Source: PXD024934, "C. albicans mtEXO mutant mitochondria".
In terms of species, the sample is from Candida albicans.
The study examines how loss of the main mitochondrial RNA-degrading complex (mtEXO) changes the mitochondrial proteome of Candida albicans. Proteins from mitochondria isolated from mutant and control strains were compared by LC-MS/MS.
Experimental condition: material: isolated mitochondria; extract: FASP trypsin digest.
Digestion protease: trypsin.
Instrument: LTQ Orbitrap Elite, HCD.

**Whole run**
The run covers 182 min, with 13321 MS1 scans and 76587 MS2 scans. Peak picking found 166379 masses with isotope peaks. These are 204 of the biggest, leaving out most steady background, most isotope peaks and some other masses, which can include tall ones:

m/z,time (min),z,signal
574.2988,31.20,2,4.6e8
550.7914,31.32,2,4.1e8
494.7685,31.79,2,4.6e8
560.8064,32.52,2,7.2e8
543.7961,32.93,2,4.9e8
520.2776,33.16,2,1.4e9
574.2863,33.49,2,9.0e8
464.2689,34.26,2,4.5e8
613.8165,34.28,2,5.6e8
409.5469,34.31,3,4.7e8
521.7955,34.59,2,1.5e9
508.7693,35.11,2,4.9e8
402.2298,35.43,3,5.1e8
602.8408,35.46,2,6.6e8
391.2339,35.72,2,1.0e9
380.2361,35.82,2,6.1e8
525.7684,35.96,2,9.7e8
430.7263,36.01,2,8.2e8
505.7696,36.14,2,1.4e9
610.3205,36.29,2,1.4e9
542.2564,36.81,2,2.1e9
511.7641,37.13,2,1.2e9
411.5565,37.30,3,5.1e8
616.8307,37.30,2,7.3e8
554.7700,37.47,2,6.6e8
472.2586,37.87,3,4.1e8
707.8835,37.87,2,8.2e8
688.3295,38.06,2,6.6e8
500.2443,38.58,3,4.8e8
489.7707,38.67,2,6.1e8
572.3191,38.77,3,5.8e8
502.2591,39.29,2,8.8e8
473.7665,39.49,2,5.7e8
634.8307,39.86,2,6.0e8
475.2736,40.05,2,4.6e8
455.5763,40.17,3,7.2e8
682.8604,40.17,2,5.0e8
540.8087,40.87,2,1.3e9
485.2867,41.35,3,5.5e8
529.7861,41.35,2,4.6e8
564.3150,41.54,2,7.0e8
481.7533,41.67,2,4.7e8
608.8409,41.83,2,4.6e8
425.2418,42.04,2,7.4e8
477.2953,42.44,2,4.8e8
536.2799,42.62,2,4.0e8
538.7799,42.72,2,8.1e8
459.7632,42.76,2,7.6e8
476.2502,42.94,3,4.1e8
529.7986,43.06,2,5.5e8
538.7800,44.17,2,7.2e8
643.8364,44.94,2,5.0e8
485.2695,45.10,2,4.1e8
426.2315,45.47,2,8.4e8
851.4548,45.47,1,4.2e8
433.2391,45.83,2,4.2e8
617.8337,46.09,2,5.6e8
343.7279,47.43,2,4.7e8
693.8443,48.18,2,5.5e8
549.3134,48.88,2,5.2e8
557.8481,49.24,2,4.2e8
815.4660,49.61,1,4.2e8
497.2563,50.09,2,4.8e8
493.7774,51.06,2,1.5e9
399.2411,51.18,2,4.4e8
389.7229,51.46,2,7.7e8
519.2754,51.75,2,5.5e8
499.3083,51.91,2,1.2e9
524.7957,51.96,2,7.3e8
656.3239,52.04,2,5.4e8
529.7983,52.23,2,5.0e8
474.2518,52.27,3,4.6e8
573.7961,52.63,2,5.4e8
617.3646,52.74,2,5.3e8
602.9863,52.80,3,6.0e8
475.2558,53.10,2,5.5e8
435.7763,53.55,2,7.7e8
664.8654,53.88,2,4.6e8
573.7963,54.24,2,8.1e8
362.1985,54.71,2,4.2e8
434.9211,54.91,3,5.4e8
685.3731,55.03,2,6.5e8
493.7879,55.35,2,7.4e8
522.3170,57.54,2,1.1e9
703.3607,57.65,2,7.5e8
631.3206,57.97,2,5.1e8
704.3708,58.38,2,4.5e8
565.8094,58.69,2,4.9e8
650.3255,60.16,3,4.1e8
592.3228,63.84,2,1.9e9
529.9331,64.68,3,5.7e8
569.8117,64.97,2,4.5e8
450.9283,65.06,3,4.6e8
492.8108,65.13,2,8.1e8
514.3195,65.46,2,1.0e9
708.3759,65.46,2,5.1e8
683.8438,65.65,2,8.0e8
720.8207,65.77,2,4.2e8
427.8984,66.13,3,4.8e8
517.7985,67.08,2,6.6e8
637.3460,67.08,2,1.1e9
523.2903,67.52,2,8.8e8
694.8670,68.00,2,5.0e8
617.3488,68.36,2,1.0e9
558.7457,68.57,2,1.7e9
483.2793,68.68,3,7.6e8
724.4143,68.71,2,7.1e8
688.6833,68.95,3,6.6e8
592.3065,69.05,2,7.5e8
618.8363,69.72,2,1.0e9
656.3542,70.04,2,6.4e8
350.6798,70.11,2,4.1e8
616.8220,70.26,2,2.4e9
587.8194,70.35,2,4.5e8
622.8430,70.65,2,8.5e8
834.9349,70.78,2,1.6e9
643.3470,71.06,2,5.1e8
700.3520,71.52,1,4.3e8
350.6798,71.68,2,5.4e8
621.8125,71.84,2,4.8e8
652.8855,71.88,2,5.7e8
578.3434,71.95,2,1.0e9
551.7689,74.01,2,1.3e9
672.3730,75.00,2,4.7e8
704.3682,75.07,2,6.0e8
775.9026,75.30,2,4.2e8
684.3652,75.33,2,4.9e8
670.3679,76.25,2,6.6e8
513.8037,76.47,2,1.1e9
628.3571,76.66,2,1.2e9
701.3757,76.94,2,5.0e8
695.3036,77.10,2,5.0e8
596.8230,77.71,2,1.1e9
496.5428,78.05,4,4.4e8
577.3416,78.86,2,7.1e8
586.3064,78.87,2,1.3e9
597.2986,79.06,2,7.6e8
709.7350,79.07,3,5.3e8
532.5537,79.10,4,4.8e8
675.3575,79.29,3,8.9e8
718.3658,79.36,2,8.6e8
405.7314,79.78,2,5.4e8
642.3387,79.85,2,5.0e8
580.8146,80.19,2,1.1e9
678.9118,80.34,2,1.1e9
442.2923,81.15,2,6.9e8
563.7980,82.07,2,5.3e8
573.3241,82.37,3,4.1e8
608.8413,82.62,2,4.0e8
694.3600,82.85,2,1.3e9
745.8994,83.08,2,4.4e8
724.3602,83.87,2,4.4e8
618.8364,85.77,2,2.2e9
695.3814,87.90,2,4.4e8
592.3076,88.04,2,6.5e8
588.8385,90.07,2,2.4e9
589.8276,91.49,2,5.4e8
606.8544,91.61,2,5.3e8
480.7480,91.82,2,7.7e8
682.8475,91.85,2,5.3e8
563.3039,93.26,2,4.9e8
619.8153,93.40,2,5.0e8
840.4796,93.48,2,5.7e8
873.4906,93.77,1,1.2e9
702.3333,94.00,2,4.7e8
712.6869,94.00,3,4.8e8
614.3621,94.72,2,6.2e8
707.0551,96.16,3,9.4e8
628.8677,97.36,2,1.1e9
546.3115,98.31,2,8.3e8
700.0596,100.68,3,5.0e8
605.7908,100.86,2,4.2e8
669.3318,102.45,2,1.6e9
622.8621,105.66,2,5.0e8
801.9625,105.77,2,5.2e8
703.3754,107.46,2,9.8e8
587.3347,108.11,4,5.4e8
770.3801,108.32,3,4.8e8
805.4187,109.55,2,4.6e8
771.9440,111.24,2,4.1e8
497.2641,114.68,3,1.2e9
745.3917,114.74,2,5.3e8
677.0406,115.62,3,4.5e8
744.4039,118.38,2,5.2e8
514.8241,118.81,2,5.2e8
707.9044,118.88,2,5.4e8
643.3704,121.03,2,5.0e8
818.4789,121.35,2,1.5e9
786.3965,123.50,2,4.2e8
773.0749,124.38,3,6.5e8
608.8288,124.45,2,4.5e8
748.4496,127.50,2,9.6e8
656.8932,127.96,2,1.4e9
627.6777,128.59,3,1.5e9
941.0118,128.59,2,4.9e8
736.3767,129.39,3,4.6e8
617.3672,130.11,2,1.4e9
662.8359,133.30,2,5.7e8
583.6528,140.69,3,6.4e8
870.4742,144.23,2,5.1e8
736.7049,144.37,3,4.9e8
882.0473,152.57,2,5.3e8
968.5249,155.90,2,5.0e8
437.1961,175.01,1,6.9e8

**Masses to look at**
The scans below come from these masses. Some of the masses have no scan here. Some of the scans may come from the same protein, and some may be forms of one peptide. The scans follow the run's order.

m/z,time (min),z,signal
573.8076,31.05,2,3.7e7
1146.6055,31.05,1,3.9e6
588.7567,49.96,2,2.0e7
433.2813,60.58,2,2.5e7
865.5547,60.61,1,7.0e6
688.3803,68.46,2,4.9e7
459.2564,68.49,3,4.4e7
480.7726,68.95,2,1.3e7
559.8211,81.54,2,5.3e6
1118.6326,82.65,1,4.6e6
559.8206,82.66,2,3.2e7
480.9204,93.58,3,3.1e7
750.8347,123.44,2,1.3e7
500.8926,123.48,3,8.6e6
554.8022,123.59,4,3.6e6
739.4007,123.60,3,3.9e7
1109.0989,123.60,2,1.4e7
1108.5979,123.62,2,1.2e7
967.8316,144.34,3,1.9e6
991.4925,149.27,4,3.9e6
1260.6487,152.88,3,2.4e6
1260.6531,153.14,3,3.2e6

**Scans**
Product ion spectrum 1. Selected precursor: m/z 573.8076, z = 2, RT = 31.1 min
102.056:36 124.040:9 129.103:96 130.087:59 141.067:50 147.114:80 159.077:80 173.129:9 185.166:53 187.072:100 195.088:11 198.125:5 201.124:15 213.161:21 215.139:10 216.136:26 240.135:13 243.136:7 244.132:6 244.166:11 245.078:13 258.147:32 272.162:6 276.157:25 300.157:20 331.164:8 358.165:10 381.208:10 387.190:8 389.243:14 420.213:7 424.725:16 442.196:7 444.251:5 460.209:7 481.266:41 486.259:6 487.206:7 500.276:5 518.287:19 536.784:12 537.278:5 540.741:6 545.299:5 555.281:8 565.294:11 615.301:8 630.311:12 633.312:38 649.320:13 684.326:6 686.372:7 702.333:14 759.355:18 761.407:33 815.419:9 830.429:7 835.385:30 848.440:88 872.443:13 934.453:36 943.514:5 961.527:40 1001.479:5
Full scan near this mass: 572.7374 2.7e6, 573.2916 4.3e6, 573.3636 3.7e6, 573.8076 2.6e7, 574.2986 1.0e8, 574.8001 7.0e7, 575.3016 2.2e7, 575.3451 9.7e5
Call: LVVGETQGSEK (0.99)
What each peak is:
mz,ion
102.056,immonium E
129.103,y1-H2O
130.087,y1-NH3
147.114,y1
185.166,a2
213.161,b2
258.147,y2-H2O
276.157,y2
387.190,internal VGET
420.213,y4
565.294,prec-NH3^2+
649.320,y6
835.385,y8
934.453,y9

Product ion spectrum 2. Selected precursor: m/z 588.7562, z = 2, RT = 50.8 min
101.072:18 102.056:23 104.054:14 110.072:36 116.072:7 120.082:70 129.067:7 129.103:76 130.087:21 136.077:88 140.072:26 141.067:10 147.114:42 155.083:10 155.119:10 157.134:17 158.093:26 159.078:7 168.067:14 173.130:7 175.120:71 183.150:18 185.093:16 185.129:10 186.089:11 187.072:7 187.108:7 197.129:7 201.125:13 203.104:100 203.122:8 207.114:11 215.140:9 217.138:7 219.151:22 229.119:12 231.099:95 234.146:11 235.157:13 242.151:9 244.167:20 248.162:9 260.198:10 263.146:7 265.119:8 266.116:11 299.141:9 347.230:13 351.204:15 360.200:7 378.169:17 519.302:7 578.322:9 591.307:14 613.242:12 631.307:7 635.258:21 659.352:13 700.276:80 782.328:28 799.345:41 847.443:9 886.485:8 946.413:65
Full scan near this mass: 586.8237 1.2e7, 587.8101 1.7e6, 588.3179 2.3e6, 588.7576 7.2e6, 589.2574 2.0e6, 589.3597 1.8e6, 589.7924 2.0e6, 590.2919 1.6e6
Call: TEFVSC[Carbamidomethyl]YDR (0.99)
What each peak is:
mz,ion
102.056,immonium E
120.082,immonium F
136.077,immonium Y
158.093,y1-NH3
175.120,y1
187.108,internal VS
203.104,a2
231.099,b2
378.169,b3
613.242,y4
700.276,y5
799.345,y6
946.413,y7

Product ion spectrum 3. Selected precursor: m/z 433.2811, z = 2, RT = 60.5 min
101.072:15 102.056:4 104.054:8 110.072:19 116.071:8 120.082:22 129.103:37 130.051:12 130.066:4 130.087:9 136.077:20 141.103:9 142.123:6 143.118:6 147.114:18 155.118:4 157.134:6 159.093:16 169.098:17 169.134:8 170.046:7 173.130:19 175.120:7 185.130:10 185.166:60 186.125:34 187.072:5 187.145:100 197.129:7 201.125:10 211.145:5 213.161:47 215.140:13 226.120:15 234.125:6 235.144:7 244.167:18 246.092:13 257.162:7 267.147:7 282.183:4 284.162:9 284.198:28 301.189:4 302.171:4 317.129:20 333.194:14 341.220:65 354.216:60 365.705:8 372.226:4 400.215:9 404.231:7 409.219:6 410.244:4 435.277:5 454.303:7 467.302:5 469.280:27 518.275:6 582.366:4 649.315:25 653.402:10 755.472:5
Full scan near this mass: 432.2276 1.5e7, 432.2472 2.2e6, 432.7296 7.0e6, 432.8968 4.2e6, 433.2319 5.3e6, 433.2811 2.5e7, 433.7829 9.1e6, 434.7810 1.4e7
Call: VLALPAGKP (0.99)
What each peak is:
mz,ion
116.071,y1
185.166,a2
213.161,b2
226.120,internal PAG
235.144,y5^2+
244.167,y2
257.162,internal AGK
282.183,internal ALP
284.162,y3-NH3
284.198,b3
301.189,y3
354.216,y4-H2O
372.226,y4
469.280,y5
582.366,y6
653.402,y7

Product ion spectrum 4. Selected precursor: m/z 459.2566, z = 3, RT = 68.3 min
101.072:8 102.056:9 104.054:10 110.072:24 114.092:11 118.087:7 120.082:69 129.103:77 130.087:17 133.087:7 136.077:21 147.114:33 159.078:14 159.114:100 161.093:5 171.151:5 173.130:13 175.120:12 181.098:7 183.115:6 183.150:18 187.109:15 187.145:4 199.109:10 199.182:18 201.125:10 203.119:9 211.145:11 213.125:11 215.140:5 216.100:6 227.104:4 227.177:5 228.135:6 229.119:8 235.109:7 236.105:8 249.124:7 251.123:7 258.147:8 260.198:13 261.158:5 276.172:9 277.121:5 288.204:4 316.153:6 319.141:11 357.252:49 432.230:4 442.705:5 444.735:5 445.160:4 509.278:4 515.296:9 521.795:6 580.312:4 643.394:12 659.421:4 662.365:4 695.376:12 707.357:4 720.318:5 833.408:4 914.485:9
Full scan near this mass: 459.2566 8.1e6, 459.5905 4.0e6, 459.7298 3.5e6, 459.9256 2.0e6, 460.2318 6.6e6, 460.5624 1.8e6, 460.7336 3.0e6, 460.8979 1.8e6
Call: SVFKEDEAIPLK (0.99)
What each peak is:
mz,ion
102.056,immonium E
120.082,immonium F
129.103,y1-H2O
130.087,y1-NH3
147.114,y1
159.114,a2
187.109,b2
260.198,y2
357.252,y3
445.160,internal EDEA
521.795,y9^2+
914.485,y8

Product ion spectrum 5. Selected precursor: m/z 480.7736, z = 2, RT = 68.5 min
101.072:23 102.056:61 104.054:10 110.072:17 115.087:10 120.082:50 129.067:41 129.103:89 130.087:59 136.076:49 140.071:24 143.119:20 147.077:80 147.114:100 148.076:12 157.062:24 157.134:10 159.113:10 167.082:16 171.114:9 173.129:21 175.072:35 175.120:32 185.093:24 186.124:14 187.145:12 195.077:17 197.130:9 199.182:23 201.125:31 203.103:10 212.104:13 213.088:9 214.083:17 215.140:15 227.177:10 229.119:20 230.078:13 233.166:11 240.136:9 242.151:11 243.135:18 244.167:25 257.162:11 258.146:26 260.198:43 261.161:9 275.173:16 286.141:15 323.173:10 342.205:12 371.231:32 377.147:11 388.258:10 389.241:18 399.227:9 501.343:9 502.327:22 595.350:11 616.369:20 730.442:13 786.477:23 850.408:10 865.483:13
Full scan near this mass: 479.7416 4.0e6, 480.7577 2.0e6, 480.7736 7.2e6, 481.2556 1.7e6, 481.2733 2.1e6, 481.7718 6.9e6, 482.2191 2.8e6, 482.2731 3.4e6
Call: SSGLDLLQK (0.99)
What each peak is:
mz,ion
101.072,immonium Q
129.103,y1-H2O
130.087,y1-NH3
147.077,a2
147.114,y1
157.062,b2-H2O
175.072,b2
214.083,b3-H2O
257.162,y2-H2O
258.146,y2-NH3
275.173,y2
286.141,internal GLD
342.205,internal LDL
371.231,y3-NH3
388.258,y3
399.227,internal GLDL
501.343,y4
616.369,y5
786.477,y7

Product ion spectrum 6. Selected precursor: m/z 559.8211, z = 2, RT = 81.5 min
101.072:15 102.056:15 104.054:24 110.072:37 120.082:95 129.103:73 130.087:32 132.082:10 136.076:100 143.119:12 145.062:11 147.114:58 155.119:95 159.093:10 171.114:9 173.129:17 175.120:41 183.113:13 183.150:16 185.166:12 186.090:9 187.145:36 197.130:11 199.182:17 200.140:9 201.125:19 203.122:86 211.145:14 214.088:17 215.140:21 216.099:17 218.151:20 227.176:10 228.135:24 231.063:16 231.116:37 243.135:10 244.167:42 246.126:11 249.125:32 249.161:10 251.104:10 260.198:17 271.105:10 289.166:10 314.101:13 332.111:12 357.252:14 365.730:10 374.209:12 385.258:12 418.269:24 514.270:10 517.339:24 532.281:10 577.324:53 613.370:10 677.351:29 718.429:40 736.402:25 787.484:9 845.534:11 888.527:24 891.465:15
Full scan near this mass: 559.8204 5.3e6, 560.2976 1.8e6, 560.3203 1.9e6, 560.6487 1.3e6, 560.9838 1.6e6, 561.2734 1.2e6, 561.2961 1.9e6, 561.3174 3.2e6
Call: VMTGPLYLPK (0.99)
What each peak is:
mz,ion
104.054,immonium M
129.103,y1-H2O
130.087,y1-NH3
136.076,immonium Y
147.114,y1
203.122,a2
231.116,b2
244.167,y2
357.252,y3
365.730,y6^2+
374.209,internal PLY
888.527,y8

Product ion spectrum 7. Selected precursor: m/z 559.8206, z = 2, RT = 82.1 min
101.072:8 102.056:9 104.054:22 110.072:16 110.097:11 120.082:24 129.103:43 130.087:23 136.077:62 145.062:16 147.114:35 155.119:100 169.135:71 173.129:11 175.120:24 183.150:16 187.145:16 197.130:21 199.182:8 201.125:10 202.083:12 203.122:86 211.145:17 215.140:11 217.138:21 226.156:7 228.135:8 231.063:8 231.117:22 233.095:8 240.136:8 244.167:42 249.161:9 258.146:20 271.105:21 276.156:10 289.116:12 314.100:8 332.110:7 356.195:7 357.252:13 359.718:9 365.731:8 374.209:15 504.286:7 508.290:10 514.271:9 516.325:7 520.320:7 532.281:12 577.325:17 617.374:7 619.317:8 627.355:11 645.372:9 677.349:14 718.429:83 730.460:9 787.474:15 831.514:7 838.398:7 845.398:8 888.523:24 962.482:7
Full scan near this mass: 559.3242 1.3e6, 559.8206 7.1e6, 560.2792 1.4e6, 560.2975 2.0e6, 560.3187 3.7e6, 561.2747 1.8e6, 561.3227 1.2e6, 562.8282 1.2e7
Same precursor as scan 6. The peaks in common include that scan's b2, y1, y2, y3, y6^2+ and y8.
Call: VMTGPLYLPK (0.99)
What each peak is:
mz,ion
104.054,immonium M
129.103,y1-H2O
130.087,y1-NH3
136.077,immonium Y
147.114,y1
203.122,a2
226.156,y2-H2O
231.117,b2
244.167,y2
357.252,y3
365.731,y6^2+
374.209,internal PLY
520.320,y4
730.460,y6
787.474,y7
888.523,y8

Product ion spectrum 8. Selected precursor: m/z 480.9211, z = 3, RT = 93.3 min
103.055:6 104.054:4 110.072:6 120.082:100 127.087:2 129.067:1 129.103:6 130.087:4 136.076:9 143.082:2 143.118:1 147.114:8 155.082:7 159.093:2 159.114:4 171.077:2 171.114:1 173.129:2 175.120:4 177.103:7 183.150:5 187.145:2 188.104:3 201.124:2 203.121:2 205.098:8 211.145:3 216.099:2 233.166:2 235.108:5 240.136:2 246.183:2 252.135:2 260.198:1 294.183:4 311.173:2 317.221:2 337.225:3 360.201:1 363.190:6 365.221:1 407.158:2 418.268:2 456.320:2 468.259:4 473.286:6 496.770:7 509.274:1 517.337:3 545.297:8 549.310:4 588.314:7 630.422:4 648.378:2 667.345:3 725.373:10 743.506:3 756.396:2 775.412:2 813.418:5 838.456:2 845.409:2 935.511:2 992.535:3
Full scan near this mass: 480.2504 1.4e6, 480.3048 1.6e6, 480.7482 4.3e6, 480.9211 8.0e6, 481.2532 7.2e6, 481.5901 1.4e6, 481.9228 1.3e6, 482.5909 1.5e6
Call: FGFPGPIHDLANR (0.99)
What each peak is:
mz,ion
110.072,immonium H
120.082,immonium F
127.087,internal PG-CO
155.082,internal PG
175.120,y1
177.103,a2
183.150,internal PI-CO
205.098,b2
211.145,internal PI
252.135,internal PGP
360.201,y3
363.190,y6^2+
365.221,internal PGPI
468.259,y8^2+
473.286,y4
496.770,y9^2+
545.297,y10^2+
588.314,y5
725.373,y6
838.456,y7
935.511,y8
992.535,y9
Likely co-fragmented peptide: NTLLSLGLK (2+), giving y1 147.114, b2 216.099, y2 260.198, y3 317.221, y5 517.337, y6 630.422, y7 743.506

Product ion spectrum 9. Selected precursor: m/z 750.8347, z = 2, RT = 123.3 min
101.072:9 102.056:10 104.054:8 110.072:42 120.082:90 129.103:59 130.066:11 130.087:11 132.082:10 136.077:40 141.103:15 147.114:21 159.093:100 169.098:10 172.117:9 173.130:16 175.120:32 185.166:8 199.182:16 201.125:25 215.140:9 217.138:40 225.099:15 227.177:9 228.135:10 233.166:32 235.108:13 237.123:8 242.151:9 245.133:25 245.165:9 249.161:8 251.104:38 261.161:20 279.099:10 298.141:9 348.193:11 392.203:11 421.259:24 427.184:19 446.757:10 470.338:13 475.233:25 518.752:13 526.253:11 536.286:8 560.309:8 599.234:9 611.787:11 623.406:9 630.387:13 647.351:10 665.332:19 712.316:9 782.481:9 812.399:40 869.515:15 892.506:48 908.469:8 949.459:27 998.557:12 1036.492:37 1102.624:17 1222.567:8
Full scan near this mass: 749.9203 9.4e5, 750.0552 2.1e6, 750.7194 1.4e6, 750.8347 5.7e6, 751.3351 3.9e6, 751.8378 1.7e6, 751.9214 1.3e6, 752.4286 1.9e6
Call: DYWSHFEDFVR (0.99)
What each peak is:
mz,ion
102.056,immonium E
110.072,immonium H
120.082,immonium F
136.077,immonium Y
159.093,immonium W
175.120,y1
225.099,internal SH
251.104,a2
279.099,b2
421.259,y3
475.233,y7^2+
518.752,y8^2+
536.286,y4
611.787,y9^2+
665.332,y5
812.399,y6
949.459,y7
1036.492,y8
1222.567,y9

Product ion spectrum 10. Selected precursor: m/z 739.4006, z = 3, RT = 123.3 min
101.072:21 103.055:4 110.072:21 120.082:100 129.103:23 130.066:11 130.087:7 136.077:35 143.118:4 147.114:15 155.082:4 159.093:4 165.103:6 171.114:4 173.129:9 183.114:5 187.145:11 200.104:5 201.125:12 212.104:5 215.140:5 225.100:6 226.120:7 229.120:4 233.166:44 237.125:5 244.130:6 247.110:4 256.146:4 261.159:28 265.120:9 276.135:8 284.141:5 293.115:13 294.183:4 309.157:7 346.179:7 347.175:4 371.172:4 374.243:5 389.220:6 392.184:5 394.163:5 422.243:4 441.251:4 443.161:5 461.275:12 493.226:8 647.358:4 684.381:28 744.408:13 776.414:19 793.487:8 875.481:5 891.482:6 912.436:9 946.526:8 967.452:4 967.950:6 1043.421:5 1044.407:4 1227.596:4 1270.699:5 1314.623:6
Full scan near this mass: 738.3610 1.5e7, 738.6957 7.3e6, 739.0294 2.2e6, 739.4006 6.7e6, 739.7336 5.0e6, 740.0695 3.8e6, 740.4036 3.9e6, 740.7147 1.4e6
Call: VTYEVIGSPPNIAVPTHFFK (0.99)
What each peak is:
mz,ion
110.072,immonium H
120.082,immonium F
129.103,y1-H2O
130.087,y1-NH3
136.077,immonium Y
143.118,internal IG-CO
147.114,y1
171.114,internal IG
173.129,a2
183.114,b2-H2O
201.125,b2
212.104,internal PN
229.120,internal EV
237.125,internal TY-CO
247.110,internal TY-H2O
265.120,internal TY
293.115,internal YE
294.183,y2
309.157,internal PPN
346.179,b3-H2O
392.184,internal YEV
394.163,internal TYE
422.243,internal PPNI
441.251,y3
684.381,y12^2+
776.414,y6
875.481,y7
946.526,y8
1270.699,y11

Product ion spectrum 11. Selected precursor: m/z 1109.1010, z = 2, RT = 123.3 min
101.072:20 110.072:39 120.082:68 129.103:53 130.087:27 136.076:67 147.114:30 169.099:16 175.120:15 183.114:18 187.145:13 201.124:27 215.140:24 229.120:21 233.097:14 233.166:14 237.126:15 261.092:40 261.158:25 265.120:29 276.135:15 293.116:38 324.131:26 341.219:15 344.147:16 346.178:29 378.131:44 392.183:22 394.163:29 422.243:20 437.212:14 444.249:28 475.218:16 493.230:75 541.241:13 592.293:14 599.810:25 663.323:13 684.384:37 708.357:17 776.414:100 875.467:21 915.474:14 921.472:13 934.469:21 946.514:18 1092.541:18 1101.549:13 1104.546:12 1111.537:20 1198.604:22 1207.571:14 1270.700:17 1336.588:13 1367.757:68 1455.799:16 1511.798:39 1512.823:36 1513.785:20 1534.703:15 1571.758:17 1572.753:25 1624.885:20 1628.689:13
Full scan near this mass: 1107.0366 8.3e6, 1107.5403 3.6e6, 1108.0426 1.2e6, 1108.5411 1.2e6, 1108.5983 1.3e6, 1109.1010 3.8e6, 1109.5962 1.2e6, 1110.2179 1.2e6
Call: VTYEVIGSPPNIAVPTHFFK picked at isotope +1 (0.99)
What each peak is:
mz,ion
110.072,immonium H
120.082,immonium F
129.103,y1-H2O
130.087,y1-NH3
136.076,immonium Y
147.114,y1
183.114,b2-H2O
201.124,b2
229.120,internal EV
237.126,internal TY-CO
265.120,internal TY
293.116,internal YE
346.178,b3-H2O
392.183,internal YEV
394.163,internal TYE
422.243,internal PPNI
475.218,b4-H2O
493.230,b4
592.293,b5
684.384,y12^2+
776.414,y6
875.467,y7
946.514,y8
1270.700,y11
1367.757,y12
1511.798,y14
1624.885,y15

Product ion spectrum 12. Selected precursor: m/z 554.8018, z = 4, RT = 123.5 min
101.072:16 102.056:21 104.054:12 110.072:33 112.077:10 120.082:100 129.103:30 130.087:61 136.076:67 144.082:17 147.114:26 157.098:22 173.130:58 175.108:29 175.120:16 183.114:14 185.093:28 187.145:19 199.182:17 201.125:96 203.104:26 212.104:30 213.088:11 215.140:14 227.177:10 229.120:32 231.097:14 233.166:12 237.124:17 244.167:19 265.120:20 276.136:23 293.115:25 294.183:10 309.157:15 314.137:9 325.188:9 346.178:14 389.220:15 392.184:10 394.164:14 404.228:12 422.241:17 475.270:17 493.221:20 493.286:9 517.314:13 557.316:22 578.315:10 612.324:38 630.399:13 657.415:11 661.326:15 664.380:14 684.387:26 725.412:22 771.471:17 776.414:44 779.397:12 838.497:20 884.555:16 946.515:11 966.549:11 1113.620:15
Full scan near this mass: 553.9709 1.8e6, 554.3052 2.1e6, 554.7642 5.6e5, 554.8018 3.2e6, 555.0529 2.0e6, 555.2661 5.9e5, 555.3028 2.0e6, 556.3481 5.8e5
The same neutral mass as scan 10, in a different charge state and at about the same time. Shared peaks include that scan's b2, y1, y2, y6, y8 and y12^2+.
Call: VTYEVIGSPPNIAVPTHFFK (0.90)
What each peak is:
mz,ion
102.056,immonium E
110.072,immonium H
120.082,immonium F
129.103,y1-H2O
130.087,y1-NH3
136.076,immonium Y
147.114,y1
157.098,internal SP-CO
173.130,a2
183.114,b2-H2O
185.093,internal SP
201.125,b2
212.104,internal PN
229.120,internal EV
237.124,internal TY-CO
265.120,internal TY
293.115,internal YE
294.183,y2
309.157,internal PPN
325.188,internal PNI
346.178,b3-H2O
392.184,internal YEV
394.164,internal TYE
422.241,internal PPNI
578.315,y4
684.387,y12^2+
776.414,y6
946.515,y8

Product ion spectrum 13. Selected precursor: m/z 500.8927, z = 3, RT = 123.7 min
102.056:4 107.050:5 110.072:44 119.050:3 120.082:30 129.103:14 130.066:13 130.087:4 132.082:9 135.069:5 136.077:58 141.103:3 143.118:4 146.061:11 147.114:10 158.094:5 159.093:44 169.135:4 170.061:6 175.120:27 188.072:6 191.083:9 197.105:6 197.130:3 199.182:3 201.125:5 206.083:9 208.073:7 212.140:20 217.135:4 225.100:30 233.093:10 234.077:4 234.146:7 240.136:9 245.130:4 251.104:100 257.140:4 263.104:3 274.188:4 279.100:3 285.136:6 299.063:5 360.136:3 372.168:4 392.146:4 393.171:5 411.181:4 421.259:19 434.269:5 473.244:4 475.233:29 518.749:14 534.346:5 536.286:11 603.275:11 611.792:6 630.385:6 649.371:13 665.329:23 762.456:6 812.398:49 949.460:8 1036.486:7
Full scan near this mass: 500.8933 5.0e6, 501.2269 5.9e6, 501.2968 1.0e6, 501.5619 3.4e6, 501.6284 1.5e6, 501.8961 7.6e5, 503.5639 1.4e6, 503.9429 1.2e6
The same neutral mass as scan 9, at another charge and at about the same time. Shared peaks include that scan's y4, y5, y6, y7, y7^2+, y8, y8^2+ and y9^2+.
Call: DYWSHFEDFVR (0.99)
What each peak is:
mz,ion
102.056,immonium E
110.072,immonium H
120.082,immonium F
136.077,immonium Y
158.094,y1-NH3
159.093,immonium W
175.120,y1
197.105,internal SH-CO
225.100,internal SH
251.104,a2
257.140,internal HF-CO
263.104,internal DF
274.188,y2
279.100,b2
285.136,internal HF
372.168,internal SHF
392.146,internal FED
393.171,internal WSH-H2O
411.181,internal WSH
421.259,y3
475.233,y7^2+
518.749,y8^2+
536.286,y4
603.275,y9-NH3^2+
611.792,y9^2+
665.329,y5
812.398,y6
949.460,y7
1036.486,y8

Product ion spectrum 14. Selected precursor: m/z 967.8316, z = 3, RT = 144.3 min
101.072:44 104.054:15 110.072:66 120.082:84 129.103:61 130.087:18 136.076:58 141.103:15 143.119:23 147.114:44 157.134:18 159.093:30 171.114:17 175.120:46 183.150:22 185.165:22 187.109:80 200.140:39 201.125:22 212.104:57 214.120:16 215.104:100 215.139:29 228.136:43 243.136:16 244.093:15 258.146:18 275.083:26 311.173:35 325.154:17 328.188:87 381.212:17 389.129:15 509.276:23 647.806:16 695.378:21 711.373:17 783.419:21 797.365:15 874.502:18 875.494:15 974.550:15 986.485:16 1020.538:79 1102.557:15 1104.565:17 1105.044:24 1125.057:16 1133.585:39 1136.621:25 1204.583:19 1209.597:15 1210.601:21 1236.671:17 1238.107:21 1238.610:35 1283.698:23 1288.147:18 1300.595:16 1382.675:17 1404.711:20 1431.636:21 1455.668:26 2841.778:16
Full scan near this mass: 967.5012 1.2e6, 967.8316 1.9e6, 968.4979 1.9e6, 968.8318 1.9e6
Call: DVIVGGLYGHMNLDHFIPLDSVQAYK (0.90)
What each peak is:
mz,ion
101.072,immonium Q
104.054,immonium M
110.072,immonium H
120.082,immonium F
129.103,y1-H2O
130.087,y1-NH3
136.076,immonium Y
143.119,internal GL-CO
147.114,y1
171.114,internal GL
187.109,a2
200.140,internal NL-CO
214.120,internal VGG
215.104,b2
228.136,internal NL
328.188,b3
381.212,y3
509.276,y4
695.378,y6
1020.538,y9
1209.597,y21^2+
1238.107,y22^2+
1238.610,b12-H2O
1288.147,b24-NH3^2+

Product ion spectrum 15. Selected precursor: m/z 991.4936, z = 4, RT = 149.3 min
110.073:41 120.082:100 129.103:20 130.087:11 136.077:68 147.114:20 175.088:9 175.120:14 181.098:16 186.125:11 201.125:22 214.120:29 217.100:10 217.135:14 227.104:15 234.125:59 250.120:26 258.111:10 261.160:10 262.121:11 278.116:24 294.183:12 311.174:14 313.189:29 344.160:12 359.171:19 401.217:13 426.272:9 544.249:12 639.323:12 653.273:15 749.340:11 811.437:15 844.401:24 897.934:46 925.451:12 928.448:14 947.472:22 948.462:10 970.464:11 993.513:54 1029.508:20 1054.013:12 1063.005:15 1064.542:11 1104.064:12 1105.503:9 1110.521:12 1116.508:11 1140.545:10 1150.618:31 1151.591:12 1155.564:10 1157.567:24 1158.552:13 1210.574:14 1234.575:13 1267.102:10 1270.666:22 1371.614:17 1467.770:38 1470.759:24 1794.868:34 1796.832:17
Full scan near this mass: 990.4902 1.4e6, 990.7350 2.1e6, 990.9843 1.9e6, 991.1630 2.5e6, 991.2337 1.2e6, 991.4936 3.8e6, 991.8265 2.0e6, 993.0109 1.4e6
Call: no reliable match

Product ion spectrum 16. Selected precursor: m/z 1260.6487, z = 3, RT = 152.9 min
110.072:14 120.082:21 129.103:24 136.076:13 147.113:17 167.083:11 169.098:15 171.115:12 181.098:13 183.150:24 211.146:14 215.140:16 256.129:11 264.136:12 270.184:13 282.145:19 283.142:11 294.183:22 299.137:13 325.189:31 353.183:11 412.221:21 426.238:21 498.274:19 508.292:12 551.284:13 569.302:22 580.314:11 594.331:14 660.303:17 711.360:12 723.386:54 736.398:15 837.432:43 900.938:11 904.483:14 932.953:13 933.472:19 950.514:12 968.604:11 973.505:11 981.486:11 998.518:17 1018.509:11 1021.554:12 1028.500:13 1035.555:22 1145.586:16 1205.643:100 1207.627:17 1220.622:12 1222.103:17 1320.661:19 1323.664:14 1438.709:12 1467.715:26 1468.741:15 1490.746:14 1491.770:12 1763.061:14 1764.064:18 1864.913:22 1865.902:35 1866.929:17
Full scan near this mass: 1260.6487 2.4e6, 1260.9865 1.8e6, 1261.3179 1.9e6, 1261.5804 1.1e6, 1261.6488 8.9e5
Call: SSIPTTPVQSPNLPAPITNPSGGVFDPSAINPQGFFK (0.90)
What each peak is:
mz,ion
120.082,immonium F
129.103,y1-H2O
147.113,y1
169.098,internal PA
183.150,internal IP-CO
211.146,internal IP
215.140,internal IT
256.129,internal PSA
283.142,internal PQG
294.183,y2
299.137,internal SPN
325.189,internal PVQ
412.221,internal PVQS
426.238,internal TPVQ
498.274,y4
569.302,b6-H2O
580.314,internal PSAINP
594.331,internal PAPITN
723.386,y6
837.432,y7
950.514,y8
981.486,b10-NH3
998.518,b10
1021.554,y9
1145.586,y22^2+
1205.643,y11
1220.622,y24-H2O^2+
1320.661,y12
1467.715,y13
1490.746,y29-NH3^2+
1864.913,y18
1865.902,y18 M+1

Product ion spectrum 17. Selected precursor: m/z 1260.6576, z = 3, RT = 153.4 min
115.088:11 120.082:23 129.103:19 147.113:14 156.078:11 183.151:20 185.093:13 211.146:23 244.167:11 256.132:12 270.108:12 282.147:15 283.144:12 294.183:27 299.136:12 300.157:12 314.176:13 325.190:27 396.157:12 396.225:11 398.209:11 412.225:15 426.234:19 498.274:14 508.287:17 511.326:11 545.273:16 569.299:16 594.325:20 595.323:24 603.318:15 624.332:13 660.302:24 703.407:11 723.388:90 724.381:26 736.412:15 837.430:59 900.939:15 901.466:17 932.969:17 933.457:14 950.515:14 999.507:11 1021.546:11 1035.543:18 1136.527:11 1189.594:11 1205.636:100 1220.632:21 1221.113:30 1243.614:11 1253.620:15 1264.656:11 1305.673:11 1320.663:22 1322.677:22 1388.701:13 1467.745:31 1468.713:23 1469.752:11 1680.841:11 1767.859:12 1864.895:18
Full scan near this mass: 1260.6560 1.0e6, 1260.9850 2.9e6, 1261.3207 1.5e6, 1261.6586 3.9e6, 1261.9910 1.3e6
Same precursor as scan 16. Shared peaks include that scan's y4, y6, y7, y8, y9, y11, y12 and y13.
Call: SSIPTTPVQSPNLPAPITNPSGGVFDPSAINPQGFFK (0.90)
What each peak is:
mz,ion
120.082,immonium F
129.103,y1-H2O
147.113,y1
183.151,internal IP-CO
185.093,internal SP
211.146,internal IP
256.132,internal PSA
282.147,internal PTT-H2O
294.183,y2
299.136,internal SPN
300.157,internal PTT
325.190,internal PVQ
396.225,internal NLPA
426.234,internal TPVQ
498.274,y4
545.273,internal PSGGVF
569.299,b6-H2O
594.325,y11-H2O^2+
603.318,y11^2+
723.388,y6
837.430,y7
932.969,y18^2+
950.515,y8
1021.546,y9
1205.636,y11
1220.632,y24-H2O^2+
1221.113,y24-NH3^2+
1305.673,b13-NH3
1320.663,y12
1467.745,y13
1680.841,y16
1767.859,y17

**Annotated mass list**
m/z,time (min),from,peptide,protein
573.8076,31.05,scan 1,LVVGETQGSEK,Endonuclease (Q5A4X9)
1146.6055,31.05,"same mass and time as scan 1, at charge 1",LVVGETQGSEK,Endonuclease (Q5A4X9)
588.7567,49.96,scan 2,TEFVSC[Carbamidomethyl]YDR,Endonuclease (Q5A4X9)
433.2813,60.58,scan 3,VLALPAGKP,Endonuclease (Q5A4X9)
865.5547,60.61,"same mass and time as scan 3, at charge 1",VLALPAGKP,Endonuclease (Q5A4X9)
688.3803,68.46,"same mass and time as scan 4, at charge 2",SVFKEDEAIPLK,Endonuclease (Q5A4X9)
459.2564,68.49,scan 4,SVFKEDEAIPLK,Endonuclease (Q5A4X9)
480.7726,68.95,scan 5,SSGLDLLQK,Endonuclease (Q5A4X9)
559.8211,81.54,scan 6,VMTGPLYLPK,Endonuclease (Q5A4X9)
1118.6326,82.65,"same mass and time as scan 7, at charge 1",VMTGPLYLPK,Endonuclease (Q5A4X9)
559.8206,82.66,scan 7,VMTGPLYLPK,Endonuclease (Q5A4X9)
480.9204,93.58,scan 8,FGFPGPIHDLANR,Endonuclease (Q5A4X9)
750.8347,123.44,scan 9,DYWSHFEDFVR,Endonuclease (Q5A4X9)
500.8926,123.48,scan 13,DYWSHFEDFVR,Endonuclease (Q5A4X9)
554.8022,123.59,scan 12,VTYEVIGSPPNIAVPTHFFK,Endonuclease (Q5A4X9)
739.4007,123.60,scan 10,VTYEVIGSPPNIAVPTHFFK,Endonuclease (Q5A4X9)
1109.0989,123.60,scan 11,VTYEVIGSPPNIAVPTHFFK picked at isotope +1,Endonuclease (Q5A4X9)
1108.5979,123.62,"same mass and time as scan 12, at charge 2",VTYEVIGSPPNIAVPTHFFK,Endonuclease (Q5A4X9)
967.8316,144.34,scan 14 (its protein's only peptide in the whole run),DVIVGGLYGHMNLDHFIPLDSVQAYK,PHM5 (rests on one peptide)
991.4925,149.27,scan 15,unlabelled,-
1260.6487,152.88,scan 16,SSIPTTPVQSPNLPAPITNPSGGVFDPSAINPQGFFK,Endonuclease (Q5A4X9)
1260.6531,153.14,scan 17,SSIPTTPVQSPNLPAPITNPSGGVFDPSAINPQGFFK,Endonuclease (Q5A4X9)

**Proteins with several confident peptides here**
- Scans 1, 2, 3, 4, 5, 6, 7, 8, 9, 10, 11, 12, 13, 16 and 17: 10 peptides of Endonuclease (CAALFM_C500280CA, Q5A4X9). These scans cover residues 25-83, 112-123, 174-184, 195-204, 213-243, 275-283 and 312-320 of its 320 residues.